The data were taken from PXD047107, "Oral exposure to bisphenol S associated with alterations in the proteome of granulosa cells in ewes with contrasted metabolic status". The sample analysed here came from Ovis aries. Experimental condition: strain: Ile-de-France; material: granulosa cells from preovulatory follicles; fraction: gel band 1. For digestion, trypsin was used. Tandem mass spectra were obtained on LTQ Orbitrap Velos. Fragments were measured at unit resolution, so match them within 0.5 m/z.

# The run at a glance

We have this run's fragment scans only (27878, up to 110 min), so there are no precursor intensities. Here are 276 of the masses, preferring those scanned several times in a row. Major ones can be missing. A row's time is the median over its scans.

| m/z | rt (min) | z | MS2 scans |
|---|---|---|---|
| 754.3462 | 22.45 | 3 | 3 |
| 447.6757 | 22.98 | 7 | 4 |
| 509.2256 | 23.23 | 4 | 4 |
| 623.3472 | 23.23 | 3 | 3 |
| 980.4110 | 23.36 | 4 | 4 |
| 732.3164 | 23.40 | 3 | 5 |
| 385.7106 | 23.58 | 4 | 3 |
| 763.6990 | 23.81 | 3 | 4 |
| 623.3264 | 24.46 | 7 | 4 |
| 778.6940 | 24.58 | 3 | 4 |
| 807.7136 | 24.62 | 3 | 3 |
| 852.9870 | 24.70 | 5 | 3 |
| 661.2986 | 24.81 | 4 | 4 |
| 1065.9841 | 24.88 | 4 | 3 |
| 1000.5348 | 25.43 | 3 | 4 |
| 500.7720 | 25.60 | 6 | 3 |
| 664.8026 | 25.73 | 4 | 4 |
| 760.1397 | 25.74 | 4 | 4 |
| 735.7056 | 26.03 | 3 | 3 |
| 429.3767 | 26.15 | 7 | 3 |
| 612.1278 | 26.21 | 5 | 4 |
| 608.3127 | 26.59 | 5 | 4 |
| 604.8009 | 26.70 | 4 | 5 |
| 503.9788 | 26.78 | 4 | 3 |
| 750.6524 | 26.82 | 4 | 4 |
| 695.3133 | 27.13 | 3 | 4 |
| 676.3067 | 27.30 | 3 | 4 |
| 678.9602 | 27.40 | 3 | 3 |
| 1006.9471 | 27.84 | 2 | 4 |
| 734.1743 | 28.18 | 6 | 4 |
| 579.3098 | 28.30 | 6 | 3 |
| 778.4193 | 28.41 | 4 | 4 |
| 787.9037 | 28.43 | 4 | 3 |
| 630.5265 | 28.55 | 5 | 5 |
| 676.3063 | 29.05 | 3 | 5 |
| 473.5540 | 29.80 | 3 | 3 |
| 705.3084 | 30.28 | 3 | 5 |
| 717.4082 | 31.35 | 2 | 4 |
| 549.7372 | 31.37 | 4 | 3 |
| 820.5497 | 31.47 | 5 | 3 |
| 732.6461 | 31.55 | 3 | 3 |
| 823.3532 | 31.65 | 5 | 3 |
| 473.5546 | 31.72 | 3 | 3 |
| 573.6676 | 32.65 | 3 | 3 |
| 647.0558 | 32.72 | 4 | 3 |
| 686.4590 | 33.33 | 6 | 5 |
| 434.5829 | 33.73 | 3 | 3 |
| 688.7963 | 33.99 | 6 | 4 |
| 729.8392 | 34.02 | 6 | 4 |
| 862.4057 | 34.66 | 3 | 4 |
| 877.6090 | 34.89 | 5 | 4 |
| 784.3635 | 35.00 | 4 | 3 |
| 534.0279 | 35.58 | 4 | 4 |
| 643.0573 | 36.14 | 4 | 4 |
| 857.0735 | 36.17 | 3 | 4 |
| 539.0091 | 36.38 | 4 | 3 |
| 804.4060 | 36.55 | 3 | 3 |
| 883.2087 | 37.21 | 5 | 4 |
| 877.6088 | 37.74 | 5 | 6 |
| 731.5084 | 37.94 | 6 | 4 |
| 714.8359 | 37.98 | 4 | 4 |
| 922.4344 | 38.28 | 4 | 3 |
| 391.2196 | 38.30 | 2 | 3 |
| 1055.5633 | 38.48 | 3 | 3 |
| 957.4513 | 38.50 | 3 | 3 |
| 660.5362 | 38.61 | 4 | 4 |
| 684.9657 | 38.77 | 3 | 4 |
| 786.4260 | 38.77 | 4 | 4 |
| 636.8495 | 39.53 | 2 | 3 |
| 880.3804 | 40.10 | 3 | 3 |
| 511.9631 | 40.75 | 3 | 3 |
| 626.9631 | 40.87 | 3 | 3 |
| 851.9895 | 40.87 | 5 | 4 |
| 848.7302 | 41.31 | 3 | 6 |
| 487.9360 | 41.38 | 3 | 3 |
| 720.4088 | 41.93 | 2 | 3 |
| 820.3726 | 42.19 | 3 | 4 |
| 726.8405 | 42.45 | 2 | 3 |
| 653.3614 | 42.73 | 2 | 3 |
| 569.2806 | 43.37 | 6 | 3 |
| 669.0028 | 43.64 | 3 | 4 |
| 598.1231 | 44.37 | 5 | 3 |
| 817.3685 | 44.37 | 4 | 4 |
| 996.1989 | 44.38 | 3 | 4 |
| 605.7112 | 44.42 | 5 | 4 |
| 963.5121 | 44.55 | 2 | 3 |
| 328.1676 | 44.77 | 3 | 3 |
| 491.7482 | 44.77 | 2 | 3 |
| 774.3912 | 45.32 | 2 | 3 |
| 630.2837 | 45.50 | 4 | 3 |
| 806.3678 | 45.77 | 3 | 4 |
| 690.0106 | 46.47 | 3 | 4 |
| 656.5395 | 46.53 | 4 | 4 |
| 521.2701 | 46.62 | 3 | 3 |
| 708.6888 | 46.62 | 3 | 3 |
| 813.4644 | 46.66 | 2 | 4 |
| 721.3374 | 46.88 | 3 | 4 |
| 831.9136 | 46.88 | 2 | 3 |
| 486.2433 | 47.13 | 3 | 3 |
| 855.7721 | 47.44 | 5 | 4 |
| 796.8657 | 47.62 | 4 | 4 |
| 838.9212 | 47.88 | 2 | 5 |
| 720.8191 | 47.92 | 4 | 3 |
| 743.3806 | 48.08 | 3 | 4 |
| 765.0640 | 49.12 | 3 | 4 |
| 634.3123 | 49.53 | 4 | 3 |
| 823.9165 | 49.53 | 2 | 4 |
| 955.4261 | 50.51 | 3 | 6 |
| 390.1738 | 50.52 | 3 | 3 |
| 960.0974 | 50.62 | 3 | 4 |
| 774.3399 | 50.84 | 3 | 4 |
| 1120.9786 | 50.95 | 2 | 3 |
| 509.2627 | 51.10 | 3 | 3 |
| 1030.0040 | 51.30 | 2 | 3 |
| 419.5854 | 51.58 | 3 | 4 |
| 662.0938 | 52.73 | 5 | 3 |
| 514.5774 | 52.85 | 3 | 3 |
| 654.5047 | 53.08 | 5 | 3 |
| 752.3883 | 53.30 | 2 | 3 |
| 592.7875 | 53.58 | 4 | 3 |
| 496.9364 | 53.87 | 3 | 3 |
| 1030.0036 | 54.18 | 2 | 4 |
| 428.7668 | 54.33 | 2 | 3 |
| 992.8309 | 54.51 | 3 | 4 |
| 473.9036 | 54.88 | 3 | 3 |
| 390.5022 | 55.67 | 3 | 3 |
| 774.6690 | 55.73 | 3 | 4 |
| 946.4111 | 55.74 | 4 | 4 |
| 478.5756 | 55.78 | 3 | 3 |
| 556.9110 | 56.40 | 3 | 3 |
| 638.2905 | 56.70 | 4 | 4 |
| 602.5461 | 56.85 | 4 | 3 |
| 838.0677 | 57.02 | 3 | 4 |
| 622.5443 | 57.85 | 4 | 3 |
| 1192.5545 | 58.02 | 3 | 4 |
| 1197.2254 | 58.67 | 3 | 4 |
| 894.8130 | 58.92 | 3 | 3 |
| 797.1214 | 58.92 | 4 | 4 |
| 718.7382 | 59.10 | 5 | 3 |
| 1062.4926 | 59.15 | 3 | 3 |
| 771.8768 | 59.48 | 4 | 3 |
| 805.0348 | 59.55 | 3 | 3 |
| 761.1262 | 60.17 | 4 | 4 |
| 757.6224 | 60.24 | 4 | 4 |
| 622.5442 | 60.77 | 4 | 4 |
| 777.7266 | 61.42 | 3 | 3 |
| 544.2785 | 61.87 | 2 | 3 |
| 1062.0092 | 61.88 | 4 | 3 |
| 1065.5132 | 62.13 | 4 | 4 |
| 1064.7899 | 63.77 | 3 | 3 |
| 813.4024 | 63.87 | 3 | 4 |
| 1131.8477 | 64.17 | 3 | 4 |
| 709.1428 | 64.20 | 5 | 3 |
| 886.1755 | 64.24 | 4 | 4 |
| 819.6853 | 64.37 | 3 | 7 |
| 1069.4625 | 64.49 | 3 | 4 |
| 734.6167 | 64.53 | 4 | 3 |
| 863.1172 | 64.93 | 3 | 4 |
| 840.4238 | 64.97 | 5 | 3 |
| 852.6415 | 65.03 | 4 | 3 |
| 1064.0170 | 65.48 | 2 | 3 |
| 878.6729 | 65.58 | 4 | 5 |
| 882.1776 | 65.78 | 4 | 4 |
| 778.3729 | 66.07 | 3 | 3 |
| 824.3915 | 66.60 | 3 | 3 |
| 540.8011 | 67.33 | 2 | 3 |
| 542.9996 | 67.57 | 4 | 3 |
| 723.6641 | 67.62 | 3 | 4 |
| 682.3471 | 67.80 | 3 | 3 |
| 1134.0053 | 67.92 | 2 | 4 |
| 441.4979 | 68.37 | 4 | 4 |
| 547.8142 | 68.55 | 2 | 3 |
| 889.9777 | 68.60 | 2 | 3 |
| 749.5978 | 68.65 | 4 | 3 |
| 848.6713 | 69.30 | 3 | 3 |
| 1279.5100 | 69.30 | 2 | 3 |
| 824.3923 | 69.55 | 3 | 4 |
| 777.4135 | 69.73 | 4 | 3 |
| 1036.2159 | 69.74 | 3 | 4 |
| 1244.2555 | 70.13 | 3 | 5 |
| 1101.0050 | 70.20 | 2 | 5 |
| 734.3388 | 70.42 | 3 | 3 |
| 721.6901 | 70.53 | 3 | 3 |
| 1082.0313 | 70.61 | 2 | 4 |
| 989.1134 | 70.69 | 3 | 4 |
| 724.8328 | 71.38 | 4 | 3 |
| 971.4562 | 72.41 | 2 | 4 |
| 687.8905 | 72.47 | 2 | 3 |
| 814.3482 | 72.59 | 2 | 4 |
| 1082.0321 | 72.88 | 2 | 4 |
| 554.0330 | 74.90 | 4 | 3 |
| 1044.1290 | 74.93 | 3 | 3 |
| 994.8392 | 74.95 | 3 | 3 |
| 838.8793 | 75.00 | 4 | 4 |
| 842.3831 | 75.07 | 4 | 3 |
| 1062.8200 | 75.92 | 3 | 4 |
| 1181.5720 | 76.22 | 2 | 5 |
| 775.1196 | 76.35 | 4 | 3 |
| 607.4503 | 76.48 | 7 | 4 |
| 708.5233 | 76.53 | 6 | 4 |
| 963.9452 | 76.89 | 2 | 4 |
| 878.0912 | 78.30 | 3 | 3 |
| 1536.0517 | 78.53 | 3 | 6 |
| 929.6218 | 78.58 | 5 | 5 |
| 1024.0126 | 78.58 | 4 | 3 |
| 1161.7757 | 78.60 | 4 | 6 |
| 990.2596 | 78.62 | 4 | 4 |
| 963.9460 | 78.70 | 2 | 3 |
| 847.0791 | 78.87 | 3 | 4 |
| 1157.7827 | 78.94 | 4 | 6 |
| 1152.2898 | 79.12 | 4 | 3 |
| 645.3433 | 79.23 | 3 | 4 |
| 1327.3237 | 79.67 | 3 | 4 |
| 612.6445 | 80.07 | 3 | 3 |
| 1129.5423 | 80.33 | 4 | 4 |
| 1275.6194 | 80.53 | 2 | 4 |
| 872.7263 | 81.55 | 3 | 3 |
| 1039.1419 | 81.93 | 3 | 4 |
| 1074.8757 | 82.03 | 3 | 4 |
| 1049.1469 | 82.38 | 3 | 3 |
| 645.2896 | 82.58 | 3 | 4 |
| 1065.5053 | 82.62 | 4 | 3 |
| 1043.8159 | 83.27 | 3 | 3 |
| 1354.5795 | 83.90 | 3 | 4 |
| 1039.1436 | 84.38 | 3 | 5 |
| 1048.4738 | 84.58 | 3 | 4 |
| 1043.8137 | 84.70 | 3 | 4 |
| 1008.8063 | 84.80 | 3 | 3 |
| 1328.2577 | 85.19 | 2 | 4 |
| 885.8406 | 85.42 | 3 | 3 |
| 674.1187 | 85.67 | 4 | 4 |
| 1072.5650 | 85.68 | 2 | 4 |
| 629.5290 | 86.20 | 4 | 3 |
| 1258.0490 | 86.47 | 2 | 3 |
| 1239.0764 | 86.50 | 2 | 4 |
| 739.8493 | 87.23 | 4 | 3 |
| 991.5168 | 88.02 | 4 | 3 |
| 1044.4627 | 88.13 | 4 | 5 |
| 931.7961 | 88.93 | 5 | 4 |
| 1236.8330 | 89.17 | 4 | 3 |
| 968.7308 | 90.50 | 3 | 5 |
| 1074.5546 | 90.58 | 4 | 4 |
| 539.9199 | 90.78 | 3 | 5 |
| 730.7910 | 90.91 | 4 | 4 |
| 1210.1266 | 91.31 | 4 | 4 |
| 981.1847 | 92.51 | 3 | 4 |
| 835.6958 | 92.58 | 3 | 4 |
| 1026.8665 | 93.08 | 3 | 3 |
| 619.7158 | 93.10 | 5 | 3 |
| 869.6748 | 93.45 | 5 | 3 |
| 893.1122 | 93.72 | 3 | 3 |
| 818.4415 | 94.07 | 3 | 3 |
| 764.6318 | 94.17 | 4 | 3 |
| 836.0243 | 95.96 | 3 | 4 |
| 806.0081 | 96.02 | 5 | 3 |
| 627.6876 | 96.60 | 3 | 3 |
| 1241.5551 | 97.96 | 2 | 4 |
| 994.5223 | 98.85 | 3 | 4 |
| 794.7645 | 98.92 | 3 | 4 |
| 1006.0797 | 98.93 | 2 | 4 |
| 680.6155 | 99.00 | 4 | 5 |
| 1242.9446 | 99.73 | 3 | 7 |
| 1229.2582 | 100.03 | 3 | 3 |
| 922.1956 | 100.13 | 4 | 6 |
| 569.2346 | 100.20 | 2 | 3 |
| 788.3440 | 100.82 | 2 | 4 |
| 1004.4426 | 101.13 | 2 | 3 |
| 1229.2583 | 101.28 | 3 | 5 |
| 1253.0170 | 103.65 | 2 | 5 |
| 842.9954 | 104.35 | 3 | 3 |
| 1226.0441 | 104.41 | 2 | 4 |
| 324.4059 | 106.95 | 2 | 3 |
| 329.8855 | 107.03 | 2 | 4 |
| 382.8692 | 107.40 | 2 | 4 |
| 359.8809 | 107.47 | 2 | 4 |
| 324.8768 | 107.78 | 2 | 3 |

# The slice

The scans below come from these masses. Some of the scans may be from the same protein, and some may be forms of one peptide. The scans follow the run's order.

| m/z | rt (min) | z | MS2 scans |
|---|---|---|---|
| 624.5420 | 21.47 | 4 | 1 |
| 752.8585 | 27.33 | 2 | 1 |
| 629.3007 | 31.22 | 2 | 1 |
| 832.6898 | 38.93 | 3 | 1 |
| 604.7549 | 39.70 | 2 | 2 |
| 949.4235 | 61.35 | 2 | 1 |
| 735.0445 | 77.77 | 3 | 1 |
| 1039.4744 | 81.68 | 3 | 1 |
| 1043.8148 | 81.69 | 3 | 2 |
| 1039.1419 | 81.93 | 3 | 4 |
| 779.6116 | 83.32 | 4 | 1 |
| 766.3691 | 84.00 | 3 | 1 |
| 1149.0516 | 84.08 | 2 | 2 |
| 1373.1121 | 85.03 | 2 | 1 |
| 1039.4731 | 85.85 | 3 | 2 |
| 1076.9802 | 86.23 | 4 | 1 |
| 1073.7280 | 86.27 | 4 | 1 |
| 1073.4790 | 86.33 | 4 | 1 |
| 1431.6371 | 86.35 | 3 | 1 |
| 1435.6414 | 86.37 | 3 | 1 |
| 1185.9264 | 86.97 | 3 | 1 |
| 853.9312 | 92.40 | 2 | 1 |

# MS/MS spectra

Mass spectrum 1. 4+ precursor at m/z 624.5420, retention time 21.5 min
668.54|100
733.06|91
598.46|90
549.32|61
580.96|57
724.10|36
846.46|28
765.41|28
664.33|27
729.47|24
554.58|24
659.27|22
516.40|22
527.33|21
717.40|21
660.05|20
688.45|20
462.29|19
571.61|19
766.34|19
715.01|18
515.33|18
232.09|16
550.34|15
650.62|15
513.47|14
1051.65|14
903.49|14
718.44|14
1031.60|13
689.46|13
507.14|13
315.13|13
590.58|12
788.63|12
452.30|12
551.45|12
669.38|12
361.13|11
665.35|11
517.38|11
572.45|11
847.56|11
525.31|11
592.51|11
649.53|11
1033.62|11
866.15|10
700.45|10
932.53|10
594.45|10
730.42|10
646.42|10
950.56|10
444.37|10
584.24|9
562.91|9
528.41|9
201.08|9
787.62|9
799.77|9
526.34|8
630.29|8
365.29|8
Fragment matches: 668.54: y13^2 | 733.06: y14^2 | 549.32: y5 | 580.96: b11^2 | 724.10: y14-H2O^2 | 846.46: b8 | 765.41: y7 | 664.33: y6 | 717.40: b7 | 462.29: y4 | 515.33: b5 | 550.34: y5 13C | 1051.65: y10 | 903.49: b9 | 1031.60: b10 | 452.30: b9^2 | 361.13: y3 | 665.35: y6 13C | 847.56: b8 13C | 866.15: b17^2 | 950.56: y9 | 444.37: b4 | 201.08: b2 | 630.29: b12^2
Suggested sequence: VTKDASDEGQEVGKTGQTDSTEGR
ID confidence: almost certain
Lower-ranked matches: nothing close
From: MIA SH3 domain ER export factor 3 (MIA3, A0AC11E2E7)

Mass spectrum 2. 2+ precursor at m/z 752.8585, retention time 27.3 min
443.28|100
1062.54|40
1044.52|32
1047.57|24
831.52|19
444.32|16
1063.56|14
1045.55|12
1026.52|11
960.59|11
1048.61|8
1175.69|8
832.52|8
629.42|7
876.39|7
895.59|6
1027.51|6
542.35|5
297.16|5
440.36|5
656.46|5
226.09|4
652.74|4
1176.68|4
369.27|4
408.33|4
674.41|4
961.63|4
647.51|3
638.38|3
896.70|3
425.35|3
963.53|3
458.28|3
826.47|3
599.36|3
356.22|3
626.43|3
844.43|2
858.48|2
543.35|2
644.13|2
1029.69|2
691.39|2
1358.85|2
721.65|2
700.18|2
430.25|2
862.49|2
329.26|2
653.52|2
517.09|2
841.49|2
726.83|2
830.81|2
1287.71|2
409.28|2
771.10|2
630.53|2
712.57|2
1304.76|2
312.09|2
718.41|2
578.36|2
Fragment matches: 443.28: y4 | 1062.54: b11 | 1044.52: b11-H2O | 1047.57: y10 | 831.52: y8 | 444.32: y4 13C | 1063.56: b11 13C | 1045.55: b11-H2O 13C | 960.59: y9 | 1048.61: y10 13C | 1175.69: y12 | 832.52: y8 13C | 629.42: y6 | 876.39: b9 | 542.35: y5 | 440.36: b5-H2O | 656.46: b7-H2O | 1176.68: y12 13C | 369.27: b4-H2O | 674.41: b7 | 961.63: y9 13C | 425.35: y4-H2O | 963.53: b10 | 458.28: b5 | 858.48: b9-H2O | 543.35: y5 13C | 430.25: a5 | 329.26: y3-NH3 | 630.53: y6 13C | 1304.76: y13
Suggested sequence: SLEGASESDSVPQAK
ID confidence: almost certain
Lower-ranked matches: nothing close
From: MIA SH3 domain ER export factor 3 (MIA3, A0AC11E2E7)

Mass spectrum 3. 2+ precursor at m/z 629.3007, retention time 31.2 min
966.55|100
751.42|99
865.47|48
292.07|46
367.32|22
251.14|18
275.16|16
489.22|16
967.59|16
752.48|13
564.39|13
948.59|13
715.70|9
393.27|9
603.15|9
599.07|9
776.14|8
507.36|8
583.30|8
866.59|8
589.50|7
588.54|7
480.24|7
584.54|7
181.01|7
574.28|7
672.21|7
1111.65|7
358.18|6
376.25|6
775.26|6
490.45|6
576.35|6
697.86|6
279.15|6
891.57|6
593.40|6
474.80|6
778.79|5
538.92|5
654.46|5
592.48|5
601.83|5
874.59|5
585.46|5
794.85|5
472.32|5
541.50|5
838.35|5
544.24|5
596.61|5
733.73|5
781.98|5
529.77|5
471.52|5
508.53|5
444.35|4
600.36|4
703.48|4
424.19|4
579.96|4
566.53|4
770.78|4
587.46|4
Fragment matches: 966.55: y8 | 751.42: y6 | 865.47: y7 | 292.07: b2 | 367.32: y3 | 275.16: b2-NH3 | 489.22: b4-H2O | 967.59: y8 13C | 752.48: y6 13C | 948.59: b8 | 393.27: b3 | 507.36: b4 | 866.59: y7 13C | 480.24: y4 | 1111.65: b9 | 576.35: a5 | 891.57: b7 | 654.46: y5
Suggested sequence: YQTNPC(pam)IGYK
ID confidence: more likely than not
Lower-ranked matches: nothing close
From: Integrin beta (JEQ12_001433, A0A6P7D0E0), if the peptide is right

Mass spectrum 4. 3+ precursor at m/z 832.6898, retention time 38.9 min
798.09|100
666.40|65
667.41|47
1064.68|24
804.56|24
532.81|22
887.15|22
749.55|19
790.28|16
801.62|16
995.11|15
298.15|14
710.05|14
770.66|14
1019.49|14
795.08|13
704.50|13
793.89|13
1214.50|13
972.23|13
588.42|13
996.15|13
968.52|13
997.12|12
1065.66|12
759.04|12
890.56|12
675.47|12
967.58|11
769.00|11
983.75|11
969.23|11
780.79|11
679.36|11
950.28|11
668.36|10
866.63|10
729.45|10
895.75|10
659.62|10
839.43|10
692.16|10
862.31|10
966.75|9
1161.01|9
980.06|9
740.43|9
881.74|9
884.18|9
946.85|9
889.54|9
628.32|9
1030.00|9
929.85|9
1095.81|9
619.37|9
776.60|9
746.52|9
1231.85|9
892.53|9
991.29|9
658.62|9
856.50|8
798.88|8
Fragment matches: no ion series assigned
Suggested sequence: not identified

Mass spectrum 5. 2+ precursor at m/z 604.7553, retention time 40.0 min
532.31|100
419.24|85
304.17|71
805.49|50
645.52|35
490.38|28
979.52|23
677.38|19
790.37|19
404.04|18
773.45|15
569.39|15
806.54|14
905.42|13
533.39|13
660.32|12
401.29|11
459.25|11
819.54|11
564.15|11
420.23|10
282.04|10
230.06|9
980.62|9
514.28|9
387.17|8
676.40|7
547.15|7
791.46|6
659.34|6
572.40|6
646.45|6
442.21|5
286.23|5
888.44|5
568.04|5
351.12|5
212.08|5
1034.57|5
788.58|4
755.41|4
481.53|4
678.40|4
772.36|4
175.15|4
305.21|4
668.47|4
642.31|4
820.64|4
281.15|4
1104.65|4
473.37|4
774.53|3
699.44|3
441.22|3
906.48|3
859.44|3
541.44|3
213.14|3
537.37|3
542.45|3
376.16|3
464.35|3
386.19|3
Fragment matches: 532.31: y4 | 419.24: y3 | 304.17: y2 | 805.49: y6 | 645.52: y5 | 490.38: y7^2 | 979.52: y7 | 677.38: b5 | 790.37: b6 | 404.04: b3 | 806.54: y6 13C | 905.42: b7 | 533.39: y4 13C | 660.32: b5-NH3 | 401.29: y3-H2O | 564.15: b4 | 420.23: y3 13C | 230.06: b2 | 980.62: y7 13C | 514.28: y4-H2O | 387.17: b3-NH3 | 547.15: b4-NH3 | 791.46: b6 13C | 659.34: b5-H2O | 646.45: y5 13C | 286.23: y2-H2O | 888.44: b7-NH3 | 212.08: b2-H2O | 1034.57: b8 | 678.40: b5 13C | 772.36: b6-H2O | 175.15: y1 | 906.48: b7 13C | 376.16: a3 | 386.19: b3-H2O
Suggested sequence: DNC(pam)C(cam)ILDER
ID confidence: highly likely
Lower-ranked matches: nothing close
From: Fibrinogen gamma chain (FGG, A0AC11BYL8)

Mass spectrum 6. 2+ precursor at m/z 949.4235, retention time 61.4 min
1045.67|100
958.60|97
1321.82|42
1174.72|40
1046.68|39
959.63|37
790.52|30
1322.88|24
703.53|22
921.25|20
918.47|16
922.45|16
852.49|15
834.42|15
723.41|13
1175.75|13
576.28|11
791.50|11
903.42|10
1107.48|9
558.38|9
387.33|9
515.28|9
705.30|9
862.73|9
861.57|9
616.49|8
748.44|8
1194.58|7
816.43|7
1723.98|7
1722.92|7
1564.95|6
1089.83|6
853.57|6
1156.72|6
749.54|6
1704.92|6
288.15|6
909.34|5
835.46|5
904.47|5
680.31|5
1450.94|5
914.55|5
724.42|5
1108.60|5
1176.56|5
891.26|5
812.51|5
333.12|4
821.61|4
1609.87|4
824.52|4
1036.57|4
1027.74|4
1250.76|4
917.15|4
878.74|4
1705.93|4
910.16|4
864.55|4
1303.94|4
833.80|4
Fragment matches: 1045.67: y10 | 958.60: y9 | 1321.82: y12 | 1174.72: y11 | 1046.68: y10 13C | 959.63: y9 13C | 790.52: y7 | 1322.88: y12 13C | 703.53: y6 | 852.49: b8 | 834.42: b8-H2O | 723.41: b7 | 1175.75: y11 13C | 576.28: b6 | 791.50: y7 13C | 1107.48: b11 | 558.38: b6-H2O | 387.33: y3 | 515.28: y4 | 705.30: b7-H2O | 861.57: y8 | 616.49: y5 | 1194.58: b12 | 1723.98: b17 13C | 1722.92: b17 | 1564.95: y15 | 853.57: b8 13C | 1156.72: y11-H2O | 1704.92: b17-H2O | 1450.94: y13 | 724.42: b7 13C | 1108.60: b11 13C | 333.12: b3 | 1609.87: b16 | 824.52: a8 | 1036.57: b10 | 1027.74: y10-H2O
Suggested sequence: N(deam)GC(cam)GGEFESPASSTQVLR isolated at M+1
ID confidence: highly likely
Lower-ranked matches: nothing close
From: Integrin beta (JEQ12_001433, A0A6P7D0E0)

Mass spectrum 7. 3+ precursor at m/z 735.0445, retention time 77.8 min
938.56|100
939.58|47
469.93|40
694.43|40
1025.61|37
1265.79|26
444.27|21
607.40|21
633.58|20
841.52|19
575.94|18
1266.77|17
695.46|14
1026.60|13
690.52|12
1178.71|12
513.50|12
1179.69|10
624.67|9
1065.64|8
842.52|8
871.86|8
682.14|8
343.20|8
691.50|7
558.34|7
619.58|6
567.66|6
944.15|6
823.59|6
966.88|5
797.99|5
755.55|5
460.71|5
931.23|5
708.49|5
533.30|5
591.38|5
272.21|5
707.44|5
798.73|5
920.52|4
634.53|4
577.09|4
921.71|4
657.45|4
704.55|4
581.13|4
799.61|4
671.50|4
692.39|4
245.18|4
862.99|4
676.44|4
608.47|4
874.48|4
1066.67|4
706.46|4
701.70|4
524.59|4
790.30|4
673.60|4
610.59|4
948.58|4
Fragment matches: 938.56: y8 | 939.58: y8 13C | 469.93: y8^2 | 694.43: y6 | 1025.61: y9 | 1265.79: b12 | 444.27: y4 or b5-H2O | 607.40: y5 | 633.58: b12^2 | 841.52: y7 | 1266.77: b12 13C | 695.46: y6 13C | 1026.60: y9 13C | 690.52: b7-H2O | 1178.71: b11 | 513.50: y9^2 | 1179.69: b11 13C | 624.67: b12-H2O^2 | 1065.64: b10 | 842.52: y7 13C | 871.86: y15^2 or b16-H2O^2 | 343.20: y3 | 691.50: b7-H2O 13C | 797.99: y14^2 | 755.55: b14^2 | 931.23: b17^2 | 708.49: b7 | 533.30: b10^2 | 591.38: b6-H2O | 272.21: y2 | 920.52: y8-H2O | 676.44: y6-H2O | 608.47: y5 13C | 1066.67: b10 13C
Suggested sequence: LGFGSFVDKNISPFSYTAPR
ID confidence: almost certain
Lower-ranked matches: nothing close
From: Integrin beta (JEQ12_001433, A0A6P7D0E0)

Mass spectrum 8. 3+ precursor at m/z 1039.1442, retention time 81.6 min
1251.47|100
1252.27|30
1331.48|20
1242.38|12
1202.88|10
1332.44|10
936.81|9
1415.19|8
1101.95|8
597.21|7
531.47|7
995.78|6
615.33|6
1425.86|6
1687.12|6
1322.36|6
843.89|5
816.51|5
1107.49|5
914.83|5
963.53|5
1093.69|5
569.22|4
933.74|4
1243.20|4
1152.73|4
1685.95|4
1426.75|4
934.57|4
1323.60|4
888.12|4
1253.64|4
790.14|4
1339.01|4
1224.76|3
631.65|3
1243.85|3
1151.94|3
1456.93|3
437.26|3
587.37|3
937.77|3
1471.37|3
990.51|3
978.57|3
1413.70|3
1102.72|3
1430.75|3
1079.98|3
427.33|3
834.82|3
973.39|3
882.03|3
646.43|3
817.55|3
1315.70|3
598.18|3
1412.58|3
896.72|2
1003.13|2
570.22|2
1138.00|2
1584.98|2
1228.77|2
Fragment matches: 1251.47: y22^2 | 1331.48: y23^2 | 1242.38: y22-H2O^2 | 1202.88: y21^2 | 936.81: y16^2 | 531.47: y4 | 615.33: b5 | 1425.86: y12 | 933.74: y8 | 1685.95: y14 | 1426.75: y12 13C | 1224.76: y10 | 587.37: a5 | 1471.37: b26^2 | 1430.75: b13 | 427.33: a4 | 646.43: y5 | 1315.70: b12
Suggested sequence: FGSYC(cam)PTTC(cam)GIADFLSNYQTSVDKDLR
ID confidence: almost certain
Lower-ranked matches: nothing close
From: Fibrinogen gamma chain (FGG, A0AC11BYL8)

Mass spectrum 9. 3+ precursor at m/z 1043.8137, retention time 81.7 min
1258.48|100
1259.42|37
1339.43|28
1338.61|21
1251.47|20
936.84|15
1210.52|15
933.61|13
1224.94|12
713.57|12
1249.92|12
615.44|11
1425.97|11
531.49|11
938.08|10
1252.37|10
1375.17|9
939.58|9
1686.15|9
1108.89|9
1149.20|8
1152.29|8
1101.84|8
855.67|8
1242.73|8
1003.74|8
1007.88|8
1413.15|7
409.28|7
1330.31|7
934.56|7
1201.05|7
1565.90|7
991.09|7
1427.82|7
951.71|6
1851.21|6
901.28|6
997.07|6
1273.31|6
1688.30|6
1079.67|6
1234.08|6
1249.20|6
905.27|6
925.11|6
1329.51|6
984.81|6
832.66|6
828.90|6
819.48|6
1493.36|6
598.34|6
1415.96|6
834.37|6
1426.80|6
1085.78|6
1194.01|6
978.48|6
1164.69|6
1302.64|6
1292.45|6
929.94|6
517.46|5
Fragment matches: no ion series assigned
Suggested sequence: unidentified

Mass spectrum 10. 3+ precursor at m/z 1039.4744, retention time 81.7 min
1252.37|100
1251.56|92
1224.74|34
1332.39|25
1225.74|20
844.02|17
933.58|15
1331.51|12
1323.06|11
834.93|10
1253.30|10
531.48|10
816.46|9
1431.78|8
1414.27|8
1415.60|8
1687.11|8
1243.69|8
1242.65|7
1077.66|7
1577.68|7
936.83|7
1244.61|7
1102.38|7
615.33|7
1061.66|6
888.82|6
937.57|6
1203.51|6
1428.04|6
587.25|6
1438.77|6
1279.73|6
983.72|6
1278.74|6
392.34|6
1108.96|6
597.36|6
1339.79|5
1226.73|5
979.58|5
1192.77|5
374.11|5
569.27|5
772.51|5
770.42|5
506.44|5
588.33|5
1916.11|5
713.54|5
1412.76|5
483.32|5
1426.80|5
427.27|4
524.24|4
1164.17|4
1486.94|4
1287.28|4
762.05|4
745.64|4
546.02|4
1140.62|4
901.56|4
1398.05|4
Compared with scan 8, the neutral mass is about 0.99 Da heavier. Shared peaks include that scan's b5, y4, y8, y10, y22^2 and y23^2.
Fragment matches: 1251.56: y22^2 | 1224.74: y10 | 1225.74: y10 13C | 844.02: y14^2 | 933.58: y8 | 1331.51: y23^2 | 1323.06: y23-H2O^2 or y23-NH3^2 | 834.93: y22^3 or y14-H2O^2 | 531.48: y4 | 1415.60: b25^2 | 1687.11: y14 | 1242.65: y22-H2O^2 | 1577.68: b14 | 1244.61: b11 | 1102.38: y19^2 | 615.33: b5 | 1061.66: y9 | 597.36: b5-H2O | 1339.79: y11 | 770.42: y13^2 | 1426.80: y12 | 427.27: a4 | 745.64: y6 | 901.56: y15^2
Suggested sequence: FGSYC(cam)PTTC(cam)GIADFLSN(deam)YQTSVDKDLR
ID confidence: highly likely
Lower-ranked matches: FGSYC(cam)PTTC(cam)GIADFLSNYQ(deam)TSVDKDLR - less likely
The peaks do not settle the modification site.
From: Fibrinogen gamma chain (FGG, A0AC11BYL8)

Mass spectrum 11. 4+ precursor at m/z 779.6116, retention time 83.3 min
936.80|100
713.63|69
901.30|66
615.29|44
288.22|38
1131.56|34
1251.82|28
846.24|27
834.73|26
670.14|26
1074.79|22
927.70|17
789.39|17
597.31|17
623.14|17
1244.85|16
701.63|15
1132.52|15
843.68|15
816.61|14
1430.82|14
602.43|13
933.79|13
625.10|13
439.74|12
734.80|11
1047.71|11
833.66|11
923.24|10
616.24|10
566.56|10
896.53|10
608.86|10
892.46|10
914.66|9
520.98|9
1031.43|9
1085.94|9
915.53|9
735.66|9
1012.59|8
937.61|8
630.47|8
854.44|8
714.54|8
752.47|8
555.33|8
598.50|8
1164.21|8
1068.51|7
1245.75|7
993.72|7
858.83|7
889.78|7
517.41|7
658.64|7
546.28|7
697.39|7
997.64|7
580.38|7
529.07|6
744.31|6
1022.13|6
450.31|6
Same neutral mass as scan 8, at another charge, but 2 min later. The peaks in common include that scan's b5, b13, y8 and y16^2.
Fragment matches: 936.80: y16^2 | 713.63: y12^2 | 901.30: y15^2 | 615.29: b5 | 288.22: y2 | 1131.56: b10 | 846.24: b15^2 | 834.73: y22^3 or y14-H2O^2 | 670.14: y11^2 | 1074.79: b9 | 927.70: y16-H2O^2 | 789.39: b14^2 | 597.31: b5-H2O | 623.14: b11^2 | 1244.85: b11 | 1132.52: b10 13C | 843.68: y14^2 | 1430.82: b13 | 933.79: y8 | 625.10: y16^3 | 616.24: b5 13C | 566.56: b10^2 | 896.53: b8-H2O | 914.66: b8 | 598.50: b5-H2O 13C | 1245.75: b11 13C | 889.78: b16^2 | 658.64: b12^2
Suggested sequence: FGSYC(cam)PTTC(cam)GIADFLSNYQTSVDKDLR
ID confidence: highly likely
Lower-ranked matches: nothing close
From: Fibrinogen gamma chain (FGG, A0AC11BYL8)

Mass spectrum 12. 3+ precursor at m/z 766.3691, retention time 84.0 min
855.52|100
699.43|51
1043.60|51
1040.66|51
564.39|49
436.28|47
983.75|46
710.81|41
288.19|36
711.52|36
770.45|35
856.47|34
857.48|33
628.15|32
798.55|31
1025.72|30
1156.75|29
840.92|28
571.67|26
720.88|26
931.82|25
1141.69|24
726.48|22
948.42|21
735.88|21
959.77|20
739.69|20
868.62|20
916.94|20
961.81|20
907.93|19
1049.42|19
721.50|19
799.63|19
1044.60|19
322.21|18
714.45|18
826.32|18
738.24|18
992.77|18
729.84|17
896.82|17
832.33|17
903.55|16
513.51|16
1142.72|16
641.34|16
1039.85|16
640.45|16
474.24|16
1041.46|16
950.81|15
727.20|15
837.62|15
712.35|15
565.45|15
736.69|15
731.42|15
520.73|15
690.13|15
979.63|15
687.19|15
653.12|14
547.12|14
Fragment matches: 855.52: y8 | 699.43: b7 | 1043.60: b10 | 1040.66: y10 | 564.39: y5 | 436.28: y4 | 983.75: y9 | 711.52: y6 | 770.45: b8 | 856.47: y8 13C | 628.15: y12^2 | 798.55: y7 | 1156.75: b11 | 571.67: y11^2 | 720.88: y13^2 | 931.82: b18^2 | 1141.69: y11 | 1049.42: y20^2 | 799.63: y7 13C | 1044.60: b10 13C | 322.21: y2 | 992.77: y19^2 | 1142.72: y11 13C | 1041.46: y10 13C | 712.35: y6 13C | 565.45: y5 13C
Suggested sequence: AELADQAASWLTGQGSFQGGFR
ID confidence: almost certain
Lower-ranked matches: nothing close
From: C4a anaphylatoxin (JEQ12_010475, A0A836CVH6)

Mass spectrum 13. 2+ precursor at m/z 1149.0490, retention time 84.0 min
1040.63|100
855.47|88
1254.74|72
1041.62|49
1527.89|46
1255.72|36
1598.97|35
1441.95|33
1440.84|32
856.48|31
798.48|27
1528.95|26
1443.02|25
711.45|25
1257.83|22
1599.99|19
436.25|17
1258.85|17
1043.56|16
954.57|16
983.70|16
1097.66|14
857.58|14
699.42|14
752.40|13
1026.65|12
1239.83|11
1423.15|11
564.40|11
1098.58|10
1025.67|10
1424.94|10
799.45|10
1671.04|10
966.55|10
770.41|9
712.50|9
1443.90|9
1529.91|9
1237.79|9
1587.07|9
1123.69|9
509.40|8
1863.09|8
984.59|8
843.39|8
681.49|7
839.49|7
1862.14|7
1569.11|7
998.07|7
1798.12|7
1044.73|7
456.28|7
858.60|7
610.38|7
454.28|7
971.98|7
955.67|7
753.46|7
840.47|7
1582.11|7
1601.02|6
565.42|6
Same neutral mass as scan 12, at another charge and at about the same time. Recurring here: scan 12's b10, y4, y5, y6, y7, y8, y9 and y10.
Fragment matches: 1040.63: y10 | 855.47: y8 | 1254.74: y12 | 1041.62: y10 13C | 1527.89: y14 | 1255.72: y12 13C | 1598.97: y15 | 1441.95: y13 13C | 1440.84: y13 | 856.48: y8 13C | 798.48: y7 | 1528.95: y14 13C | 711.45: y6 | 1257.83: b12 | 1599.99: y15 13C | 436.25: y4 | 1258.85: b12 13C | 1043.56: b10 | 983.70: y9 | 857.58: b9 | 699.42: b7 | 752.40: b8-H2O | 1026.65: b10-NH3 | 1239.83: b12-H2O | 564.40: y5 | 1025.67: b10-H2O | 799.45: y7 13C | 966.55: y9-NH3 | 770.41: b8 | 712.50: y6 13C | 1237.79: y12-NH3 | 1123.69: y11-H2O | 1863.09: b18 13C | 984.59: y9 13C | 681.49: b7-H2O | 839.49: b9-H2O | 1862.14: b18 | 1798.12: y17 | 1044.73: b10 13C | 858.60: b9 13C | 610.38: b6-H2O
Suggested sequence: AELADQAASWLTGQGSFQGGFR
ID confidence: almost certain
Lower-ranked matches: nothing close
From: C4a anaphylatoxin (JEQ12_010475, A0A836CVH6)

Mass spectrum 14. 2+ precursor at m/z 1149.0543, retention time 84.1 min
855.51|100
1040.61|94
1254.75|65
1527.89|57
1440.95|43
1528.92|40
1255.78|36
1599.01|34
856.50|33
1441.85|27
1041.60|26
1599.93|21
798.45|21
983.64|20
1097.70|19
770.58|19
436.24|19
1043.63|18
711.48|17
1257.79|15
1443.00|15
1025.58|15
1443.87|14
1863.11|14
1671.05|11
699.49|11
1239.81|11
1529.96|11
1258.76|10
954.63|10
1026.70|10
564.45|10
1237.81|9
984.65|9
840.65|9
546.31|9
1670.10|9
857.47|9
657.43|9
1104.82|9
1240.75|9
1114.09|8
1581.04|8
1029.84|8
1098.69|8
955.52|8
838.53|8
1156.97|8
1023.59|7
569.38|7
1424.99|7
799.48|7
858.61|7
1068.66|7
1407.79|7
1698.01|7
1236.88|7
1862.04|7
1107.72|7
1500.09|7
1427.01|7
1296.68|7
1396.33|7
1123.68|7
Same neutral mass as scan 12, at another charge and at about the same time. Recurring here: scan 12's b10, y4, y5, y6, y7, y8, y9 and y10.
Fragment matches: 855.51: y8 | 1040.61: y10 | 1254.75: y12 | 1527.89: y14 | 1440.95: y13 | 1528.92: y14 13C | 1255.78: y12 13C | 1599.01: y15 | 856.50: y8 13C | 1441.85: y13 13C | 1041.60: y10 13C | 1599.93: y15 13C | 798.45: y7 | 983.64: y9 | 770.58: b8 | 436.24: y4 | 1043.63: b10 | 711.48: y6 | 1257.79: b12 | 1025.58: b10-H2O | 699.49: b7 | 1239.81: b12-H2O | 1258.76: b12 13C | 1026.70: b10-H2O 13C | 564.45: y5 | 1237.81: y12-NH3 | 984.65: y9 13C | 840.65: b9-NH3 | 1670.10: y16 | 1104.82: y21-H2O^2 | 838.53: y8-NH3 | 1023.59: y10-NH3 | 1424.99: b14-H2O | 799.48: y7 13C | 1236.88: y12-H2O | 1862.04: b18 | 1296.68: b13-H2O | 1123.68: y11-H2O
Suggested sequence: AELADQAASWLTGQGSFQGGFR
ID confidence: almost certain
Lower-ranked matches: nothing close
From: C4a anaphylatoxin (JEQ12_010475, A0A836CVH6)

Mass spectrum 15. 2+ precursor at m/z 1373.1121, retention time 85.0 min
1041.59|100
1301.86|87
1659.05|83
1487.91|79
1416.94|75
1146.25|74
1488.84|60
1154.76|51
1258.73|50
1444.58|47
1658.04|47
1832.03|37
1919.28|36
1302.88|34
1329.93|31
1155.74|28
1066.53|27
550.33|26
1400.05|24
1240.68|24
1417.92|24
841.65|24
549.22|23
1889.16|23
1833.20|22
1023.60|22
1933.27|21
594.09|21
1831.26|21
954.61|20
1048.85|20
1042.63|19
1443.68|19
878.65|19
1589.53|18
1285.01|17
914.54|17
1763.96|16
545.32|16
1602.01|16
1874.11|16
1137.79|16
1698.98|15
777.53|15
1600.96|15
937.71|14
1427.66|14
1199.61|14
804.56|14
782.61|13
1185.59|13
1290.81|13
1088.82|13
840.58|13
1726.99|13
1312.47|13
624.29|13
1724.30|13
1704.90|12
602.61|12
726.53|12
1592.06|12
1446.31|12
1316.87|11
Fragment matches: 1041.59: y9 | 1301.86: y11 | 1487.91: y13 | 1416.94: y12 | 1146.25: y20^2 | 1488.84: y13 13C | 1154.76: y10 | 1258.73: b11 | 1444.58: b13 | 1658.04: y15 | 1919.28: y17 | 1302.88: y11 13C | 1329.93: b12 | 1155.74: y10 13C | 1240.68: b11-H2O | 1417.92: y12 13C | 1023.60: y9-H2O | 954.61: y8 | 1042.63: y9 13C | 1763.96: a16 | 1602.01: y14 13C | 1600.96: y14 | 937.71: y8-NH3 | 1088.82: b9 | 840.58: y7 | 1704.90: b15 | 726.53: b6 | 1592.06: b14
Suggested sequence: FGSYC(pam)PTTC(cam)GIADFLSNYQTSVDK
ID confidence: more likely than not
Lower-ranked matches: nothing close
From: Fibrinogen gamma chain (FGG, A0AC11BYL8), if the peptide is right

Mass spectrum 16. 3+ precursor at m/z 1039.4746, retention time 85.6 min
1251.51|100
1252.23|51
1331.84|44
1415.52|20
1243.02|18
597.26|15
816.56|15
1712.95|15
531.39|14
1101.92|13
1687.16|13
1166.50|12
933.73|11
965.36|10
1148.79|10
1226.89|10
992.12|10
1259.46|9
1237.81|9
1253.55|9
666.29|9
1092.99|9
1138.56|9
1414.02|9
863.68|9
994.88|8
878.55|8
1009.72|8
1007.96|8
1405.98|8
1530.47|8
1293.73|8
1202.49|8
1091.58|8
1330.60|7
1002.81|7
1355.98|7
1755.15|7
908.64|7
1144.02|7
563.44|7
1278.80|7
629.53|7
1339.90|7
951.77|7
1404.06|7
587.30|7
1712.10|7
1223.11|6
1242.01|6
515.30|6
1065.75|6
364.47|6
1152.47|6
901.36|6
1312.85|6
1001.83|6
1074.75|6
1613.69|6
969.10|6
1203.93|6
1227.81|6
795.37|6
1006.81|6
The same precursor as scan 10, but 4 min later. The peaks in common include scan 10's b25^2, y4, y8, y11, y14, y22^2 and y23^2.
Fragment matches: 1251.51: y22^2 | 1331.84: y23^2 | 1415.52: b25^2 | 1243.02: y22-H2O^2 | 597.26: b5-H2O | 531.39: y4 | 1687.16: y14 | 933.73: y8 | 1293.73: b23^2 | 629.53: y5-NH3 | 1339.90: y11 | 1074.75: b9
Suggested sequence: FGSYC(cam)PTTC(cam)GIADFLSN(deam)YQTSVDKDLR
ID confidence: about even
Lower-ranked matches: FGSYC(cam)PTTC(cam)GIADFLSNYQ(deam)TSVDKDLR - less likely
The peaks do not settle the modification site.
From: Fibrinogen gamma chain (FGG, A0AC11BYL8), if the peptide is right

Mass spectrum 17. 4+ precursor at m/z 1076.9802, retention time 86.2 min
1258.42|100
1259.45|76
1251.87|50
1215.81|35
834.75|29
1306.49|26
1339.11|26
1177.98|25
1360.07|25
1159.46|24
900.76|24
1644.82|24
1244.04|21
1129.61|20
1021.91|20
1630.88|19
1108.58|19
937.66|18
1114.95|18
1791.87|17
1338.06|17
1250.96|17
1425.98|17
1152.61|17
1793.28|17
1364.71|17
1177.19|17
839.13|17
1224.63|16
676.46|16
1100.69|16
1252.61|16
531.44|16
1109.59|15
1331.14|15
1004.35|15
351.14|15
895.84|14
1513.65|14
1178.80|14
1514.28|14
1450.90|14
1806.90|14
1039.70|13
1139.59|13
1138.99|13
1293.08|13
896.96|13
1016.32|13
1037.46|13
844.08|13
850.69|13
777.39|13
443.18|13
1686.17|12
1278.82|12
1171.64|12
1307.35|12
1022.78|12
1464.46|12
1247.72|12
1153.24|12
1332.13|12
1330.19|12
Fragment matches: 1258.42: y22^2 | 1159.46: y20^2 | 1021.91: y18^2 | 1630.88: b13 | 1108.58: y19^2 | 1425.98: y12 | 1224.63: y10 | 531.44: y4 | 1686.17: y14
Suggested sequence: DNC(cam)C(cam)ILDERFGSYC(cam)PTTC(pam)GIADFLSNYQTSVDKDLR
ID confidence: less likely
Lower-ranked matches: nothing close
From: Fibrinogen gamma chain (FGG, A0AC11BYL8), if the peptide is right

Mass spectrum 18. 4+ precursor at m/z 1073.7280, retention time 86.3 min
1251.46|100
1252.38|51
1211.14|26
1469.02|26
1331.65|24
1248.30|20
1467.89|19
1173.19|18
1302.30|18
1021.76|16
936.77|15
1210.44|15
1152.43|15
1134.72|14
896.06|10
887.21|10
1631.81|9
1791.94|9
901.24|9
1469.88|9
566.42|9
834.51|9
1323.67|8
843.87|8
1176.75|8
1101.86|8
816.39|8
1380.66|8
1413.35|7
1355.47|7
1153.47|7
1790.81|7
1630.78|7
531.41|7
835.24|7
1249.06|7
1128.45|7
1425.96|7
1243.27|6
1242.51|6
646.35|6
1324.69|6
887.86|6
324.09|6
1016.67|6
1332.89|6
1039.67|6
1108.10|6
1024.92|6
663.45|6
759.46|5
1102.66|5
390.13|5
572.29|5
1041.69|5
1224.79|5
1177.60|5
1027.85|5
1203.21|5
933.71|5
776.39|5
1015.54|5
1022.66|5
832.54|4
Compared with scan 10, the neutral mass is about 1175.48 Da heavier. Recurring here: that scan's y8, y10, y22^2 and y23^2. Moved by the same mass: scan 10's b5 to 1790.81 (b14 here).
Fragment matches: 1251.46: y22^2 | 1331.65: y23^2 | 1467.89: b12 | 1173.19: y30^3 | 1134.72: y29^3 | 896.06: b14^2 | 887.21: b14-H2O^2 | 1791.94: b14 13C | 1323.67: b10 | 1176.75: b9 | 1380.66: b11 | 1413.35: y24^2 | 1790.81: b14 | 1630.78: b13 | 1324.69: b10 13C | 324.09: y5^2 | 663.45: b5 | 759.46: b6-NH3 | 390.13: b3 | 1224.79: y10 | 1177.60: b9 13C | 1203.21: y21^2 | 933.71: y8 | 776.39: b6 | 832.54: y7
Suggested sequence: DNC(cam)C(cam)ILDERFGSYC(cam)PTTC(cam)GIADFLSN(deam)YQTSVDKDLR
ID confidence: about even
Lower-ranked matches: DNC(cam)C(cam)ILDERFGSYC(cam)PTTC(cam)GIADFLSNYQTSVDKDLR isolated at M+1 - less likely; DNC(cam)C(cam)ILDERFGSYC(cam)PTTC(cam)GIADFLSNYQ(deam)TSVDKDLR - less likely
From: Fibrinogen gamma chain (FGG, A0AC11BYL8), if the peptide is right

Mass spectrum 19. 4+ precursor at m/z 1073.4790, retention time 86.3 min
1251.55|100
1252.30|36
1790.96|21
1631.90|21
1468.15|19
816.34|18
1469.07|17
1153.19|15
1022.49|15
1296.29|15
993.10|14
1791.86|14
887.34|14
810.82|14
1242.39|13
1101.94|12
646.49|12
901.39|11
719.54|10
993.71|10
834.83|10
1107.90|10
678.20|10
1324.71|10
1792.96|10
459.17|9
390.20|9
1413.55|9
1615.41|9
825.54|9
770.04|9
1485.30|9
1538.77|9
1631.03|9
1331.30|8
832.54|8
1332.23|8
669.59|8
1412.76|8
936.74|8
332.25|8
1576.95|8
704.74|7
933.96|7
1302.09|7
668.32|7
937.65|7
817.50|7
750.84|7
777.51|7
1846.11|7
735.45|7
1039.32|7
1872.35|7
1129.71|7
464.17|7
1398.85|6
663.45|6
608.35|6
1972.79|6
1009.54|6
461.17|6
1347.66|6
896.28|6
Relative to scan 8, this peptide measures about 1175.48 Da heavier. The peaks in common include that scan's y5, y22^2 and y23^2.
Fragment matches: 1251.55: y22^2 | 1468.15: b25-H2O^2 | 993.10: y17^2 | 1101.94: y19^2 | 646.49: y5 | 901.39: y15^2 | 390.20: b3 | 770.04: y13^2 | 1538.77: y13 | 1331.30: y23^2 | 832.54: y7 | 1412.76: y24^2 | 332.25: b5^2 | 1039.32: y27^3 | 663.45: b5
Suggested sequence: DNC(cam)C(cam)ILDERFGSYC(cam)PTTC(cam)GIADFLSNYQTSVDKDLR
ID confidence: highly likely
Lower-ranked matches: nothing close
From: Fibrinogen gamma chain (FGG, A0AC11BYL8)

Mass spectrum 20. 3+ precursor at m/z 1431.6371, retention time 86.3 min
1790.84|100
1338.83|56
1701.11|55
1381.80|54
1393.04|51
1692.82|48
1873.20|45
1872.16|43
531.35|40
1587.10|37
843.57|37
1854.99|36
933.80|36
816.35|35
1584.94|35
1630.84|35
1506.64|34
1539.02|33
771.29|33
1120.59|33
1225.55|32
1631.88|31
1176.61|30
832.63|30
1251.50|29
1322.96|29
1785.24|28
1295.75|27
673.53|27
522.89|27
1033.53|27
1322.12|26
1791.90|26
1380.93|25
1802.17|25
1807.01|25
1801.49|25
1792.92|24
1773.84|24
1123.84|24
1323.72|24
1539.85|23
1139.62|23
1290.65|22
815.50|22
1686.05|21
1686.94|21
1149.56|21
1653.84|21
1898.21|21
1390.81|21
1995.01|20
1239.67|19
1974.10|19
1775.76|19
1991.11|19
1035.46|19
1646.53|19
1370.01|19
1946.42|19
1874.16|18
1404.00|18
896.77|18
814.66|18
Fragment matches: 1790.84: b14 | 1338.83: y11 | 1701.11: y29^2 | 1393.04: y35^3 | 1873.20: y16 13C | 1872.16: y16 | 531.35: y4 | 843.57: y14^2 | 933.80: y8 | 1630.84: b13 | 1539.02: y13 | 1631.88: b13 13C | 1176.61: b9 | 832.63: y7 | 1251.50: y22^2 | 1791.90: b14 13C | 1773.84: b14-NH3 or b30^2 | 1539.85: y13 13C | 1686.05: y14 | 1686.94: y14 13C | 1404.00: y24-H2O^2 | 814.66: y7-H2O
Suggested sequence: DNC(cam)C(cam)ILDERFGSYC(cam)PTTC(cam)GIADFLSNYQTSVDKDLR isolated at M+2
ID confidence: more likely than not
Lower-ranked matches: DNC(cam)C(cam)ILDERFGSYC(cam)PTTC(cam)GIADFLSNYQ(deam)TSVDKDLR isolated at M+1 - less likely; DNC(cam)C(cam)ILDERFGSYC(cam)PTTC(cam)GIADFLSN(deam)YQTSVDKDLR isolated at M+1 - less likely
The extra dalton could be deamidation or an isotope peak.
From: Fibrinogen gamma chain (FGG, A0AC11BYL8)

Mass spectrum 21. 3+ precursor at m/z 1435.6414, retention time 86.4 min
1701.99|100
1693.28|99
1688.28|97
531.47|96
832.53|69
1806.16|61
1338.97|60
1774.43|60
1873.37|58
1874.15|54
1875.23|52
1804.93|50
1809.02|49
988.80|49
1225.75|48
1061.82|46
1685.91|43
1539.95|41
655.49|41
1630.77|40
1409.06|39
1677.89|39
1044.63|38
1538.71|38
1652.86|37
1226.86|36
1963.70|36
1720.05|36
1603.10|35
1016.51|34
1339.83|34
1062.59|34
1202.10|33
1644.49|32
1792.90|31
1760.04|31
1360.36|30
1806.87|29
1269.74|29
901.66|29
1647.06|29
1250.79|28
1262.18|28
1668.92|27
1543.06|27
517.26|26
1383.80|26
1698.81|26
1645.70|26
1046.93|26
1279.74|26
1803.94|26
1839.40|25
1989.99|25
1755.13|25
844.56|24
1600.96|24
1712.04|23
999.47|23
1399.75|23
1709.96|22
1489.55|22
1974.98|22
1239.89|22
Fragment matches: no ion series assigned
Suggested sequence: none found

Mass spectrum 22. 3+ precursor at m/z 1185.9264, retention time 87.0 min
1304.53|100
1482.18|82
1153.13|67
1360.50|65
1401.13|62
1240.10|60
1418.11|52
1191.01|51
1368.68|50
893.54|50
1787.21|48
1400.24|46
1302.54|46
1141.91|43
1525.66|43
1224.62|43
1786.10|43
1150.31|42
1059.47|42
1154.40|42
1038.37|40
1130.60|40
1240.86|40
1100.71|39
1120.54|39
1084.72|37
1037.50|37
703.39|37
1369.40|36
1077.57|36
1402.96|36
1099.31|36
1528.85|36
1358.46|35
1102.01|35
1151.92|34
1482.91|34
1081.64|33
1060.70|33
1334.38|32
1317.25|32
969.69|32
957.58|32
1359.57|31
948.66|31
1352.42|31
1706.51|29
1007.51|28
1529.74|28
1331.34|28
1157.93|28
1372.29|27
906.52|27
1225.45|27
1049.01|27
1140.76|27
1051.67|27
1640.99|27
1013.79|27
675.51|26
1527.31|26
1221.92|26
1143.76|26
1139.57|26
Fragment matches: 1304.53: y23^2 | 1482.18: y27^2 | 1360.50: y10 | 1240.10: y22^2 | 1418.11: y25^2 | 1191.01: y21^2 | 1368.68: y24^2 | 1787.21: y15 13C | 1141.91: y20^2 | 1786.10: y15 | 1084.72: y8 | 1077.57: b10 | 1007.51: y17^2 | 1049.01: b21^2 | 1013.79: b20^2
Suggested sequence: EC(cam)VGFGAVQEVPVGLVQ(deam)PASAVLYDYYNPERK
ID confidence: more likely than not
Lower-ranked matches: nothing close
From: C4a anaphylatoxin (JEQ12_010475, A0A836CVH6), if the peptide is right

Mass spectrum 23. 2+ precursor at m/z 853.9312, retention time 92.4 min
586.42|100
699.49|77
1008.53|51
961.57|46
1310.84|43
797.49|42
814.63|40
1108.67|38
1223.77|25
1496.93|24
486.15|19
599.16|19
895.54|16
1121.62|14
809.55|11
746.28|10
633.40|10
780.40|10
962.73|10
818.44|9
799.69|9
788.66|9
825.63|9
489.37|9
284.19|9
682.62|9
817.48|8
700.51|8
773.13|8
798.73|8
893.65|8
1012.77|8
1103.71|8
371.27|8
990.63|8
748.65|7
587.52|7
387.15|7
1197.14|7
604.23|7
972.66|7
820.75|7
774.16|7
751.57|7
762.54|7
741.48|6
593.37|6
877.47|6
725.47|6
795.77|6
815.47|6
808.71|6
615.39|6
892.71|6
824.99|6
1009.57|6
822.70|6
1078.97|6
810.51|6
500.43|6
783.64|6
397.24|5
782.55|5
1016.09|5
Fragment matches: 586.42: y5 | 699.49: y6 | 1008.53: b8 | 961.57: y8 | 1310.84: y11 | 797.49: y13^2 | 814.63: y7 | 1108.67: y9 | 1223.77: y10 | 1496.93: y12 | 1121.62: b9 | 746.28: b6 | 962.73: y8 13C | 788.66: y13-H2O^2 | 489.37: y4 | 700.51: y6 13C | 1103.71: b9-H2O | 990.63: b8-H2O | 587.52: y5 13C | 815.47: y7 13C | 1009.57: b8 13C | 397.24: b3
Suggested sequence: IPWSDFFDLPSLNR
ID confidence: almost certain
Lower-ranked matches: nothing close
From: Protein O-fucosyltransferase 2 (POFUT2, A0AC11ESR8)

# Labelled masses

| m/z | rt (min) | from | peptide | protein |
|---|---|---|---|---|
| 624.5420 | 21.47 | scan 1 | VTKDASDEGQEVGKTGQTDSTEGR | MIA3 |
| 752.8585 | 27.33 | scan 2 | SLEGASESDSVPQAK | MIA3 |
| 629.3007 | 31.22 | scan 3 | YQTNPC(pam)IGYK (uncertain) | Integrin beta (A0A6P7D0E0), if the peptide is right |
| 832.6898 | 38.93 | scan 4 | unknown | - |
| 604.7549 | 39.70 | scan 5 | DNC(pam)C(cam)ILDER | FGG |
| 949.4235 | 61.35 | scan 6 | N(deam)GC(cam)GGEFESPASSTQVLR isolated at M+1 | Integrin beta (A0A6P7D0E0) |
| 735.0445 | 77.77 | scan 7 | LGFGSFVDKNISPFSYTAPR | Integrin beta (A0A6P7D0E0) |
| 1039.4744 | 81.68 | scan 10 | FGSYC(cam)PTTC(cam)GIADFLSN(deam)YQTSVDKDLR (site uncertain) | FGG |
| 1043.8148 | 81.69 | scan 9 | unknown | - |
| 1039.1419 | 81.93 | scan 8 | FGSYC(cam)PTTC(cam)GIADFLSNYQTSVDKDLR | FGG |
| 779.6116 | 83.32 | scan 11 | FGSYC(cam)PTTC(cam)GIADFLSNYQTSVDKDLR | FGG |
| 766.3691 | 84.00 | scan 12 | AELADQAASWLTGQGSFQGGFR | C4a anaphylatoxin (A0A836CVH6) |
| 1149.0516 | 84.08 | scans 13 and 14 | AELADQAASWLTGQGSFQGGFR | C4a anaphylatoxin (A0A836CVH6) |
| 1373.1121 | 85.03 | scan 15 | FGSYC(pam)PTTC(cam)GIADFLSNYQTSVDK (uncertain) | FGG, if the peptide is right |
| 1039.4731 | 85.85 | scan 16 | FGSYC(cam)PTTC(cam)GIADFLSN(deam)YQTSVDKDLR (uncertain) | FGG, if the peptide is right |
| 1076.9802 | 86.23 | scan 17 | DNC(cam)C(cam)ILDERFGSYC(cam)PTTC(pam)GIADFLSNYQTSVDKDLR (only a guess) | FGG, if the peptide is right |
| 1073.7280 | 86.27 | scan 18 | DNC(cam)C(cam)ILDERFGSYC(cam)PTTC(cam)GIADFLSN(deam)YQTSVDKDLR (uncertain) | FGG, if the peptide is right |
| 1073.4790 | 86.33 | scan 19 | DNC(cam)C(cam)ILDERFGSYC(cam)PTTC(cam)GIADFLSNYQTSVDKDLR | FGG |
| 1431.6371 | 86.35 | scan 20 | DNC(cam)C(cam)ILDERFGSYC(cam)PTTC(cam)GIADFLSNYQTSVDKDLR isolated at M+2 (uncertain) | FGG |
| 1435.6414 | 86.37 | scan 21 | unknown | - |
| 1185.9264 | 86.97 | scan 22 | EC(cam)VGFGAVQEVPVGLVQ(deam)PASAVLYDYYNPERK (uncertain) | C4a anaphylatoxin (A0A836CVH6), if the peptide is right |
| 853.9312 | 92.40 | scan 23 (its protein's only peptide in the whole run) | IPWSDFFDLPSLNR | POFUT2 (rests on one peptide) |

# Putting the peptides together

- Scans 1 and 2: 2 peptides of MIA SH3 domain ER export factor 3 (MIA3, A0AC11E2E7). These scans cover residues 674-688 and 812-835 of its 2034 residues.
- Scans 5, 8, 10, 11, 19 and 20: 3 peptides of Fibrinogen gamma chain (FGG, A0AC11BYL8). These scans cover residues 30-65 of its 434 residues. Scans 15, 16, 17 and 18 may belong here too.
- Scans 6 and 7: 2 peptides of Integrin beta (JEQ12_001433, A0A6P7D0E0). These scans cover residues 73-90 and 177-196 of its 800 residues. Scan 3 may belong here too.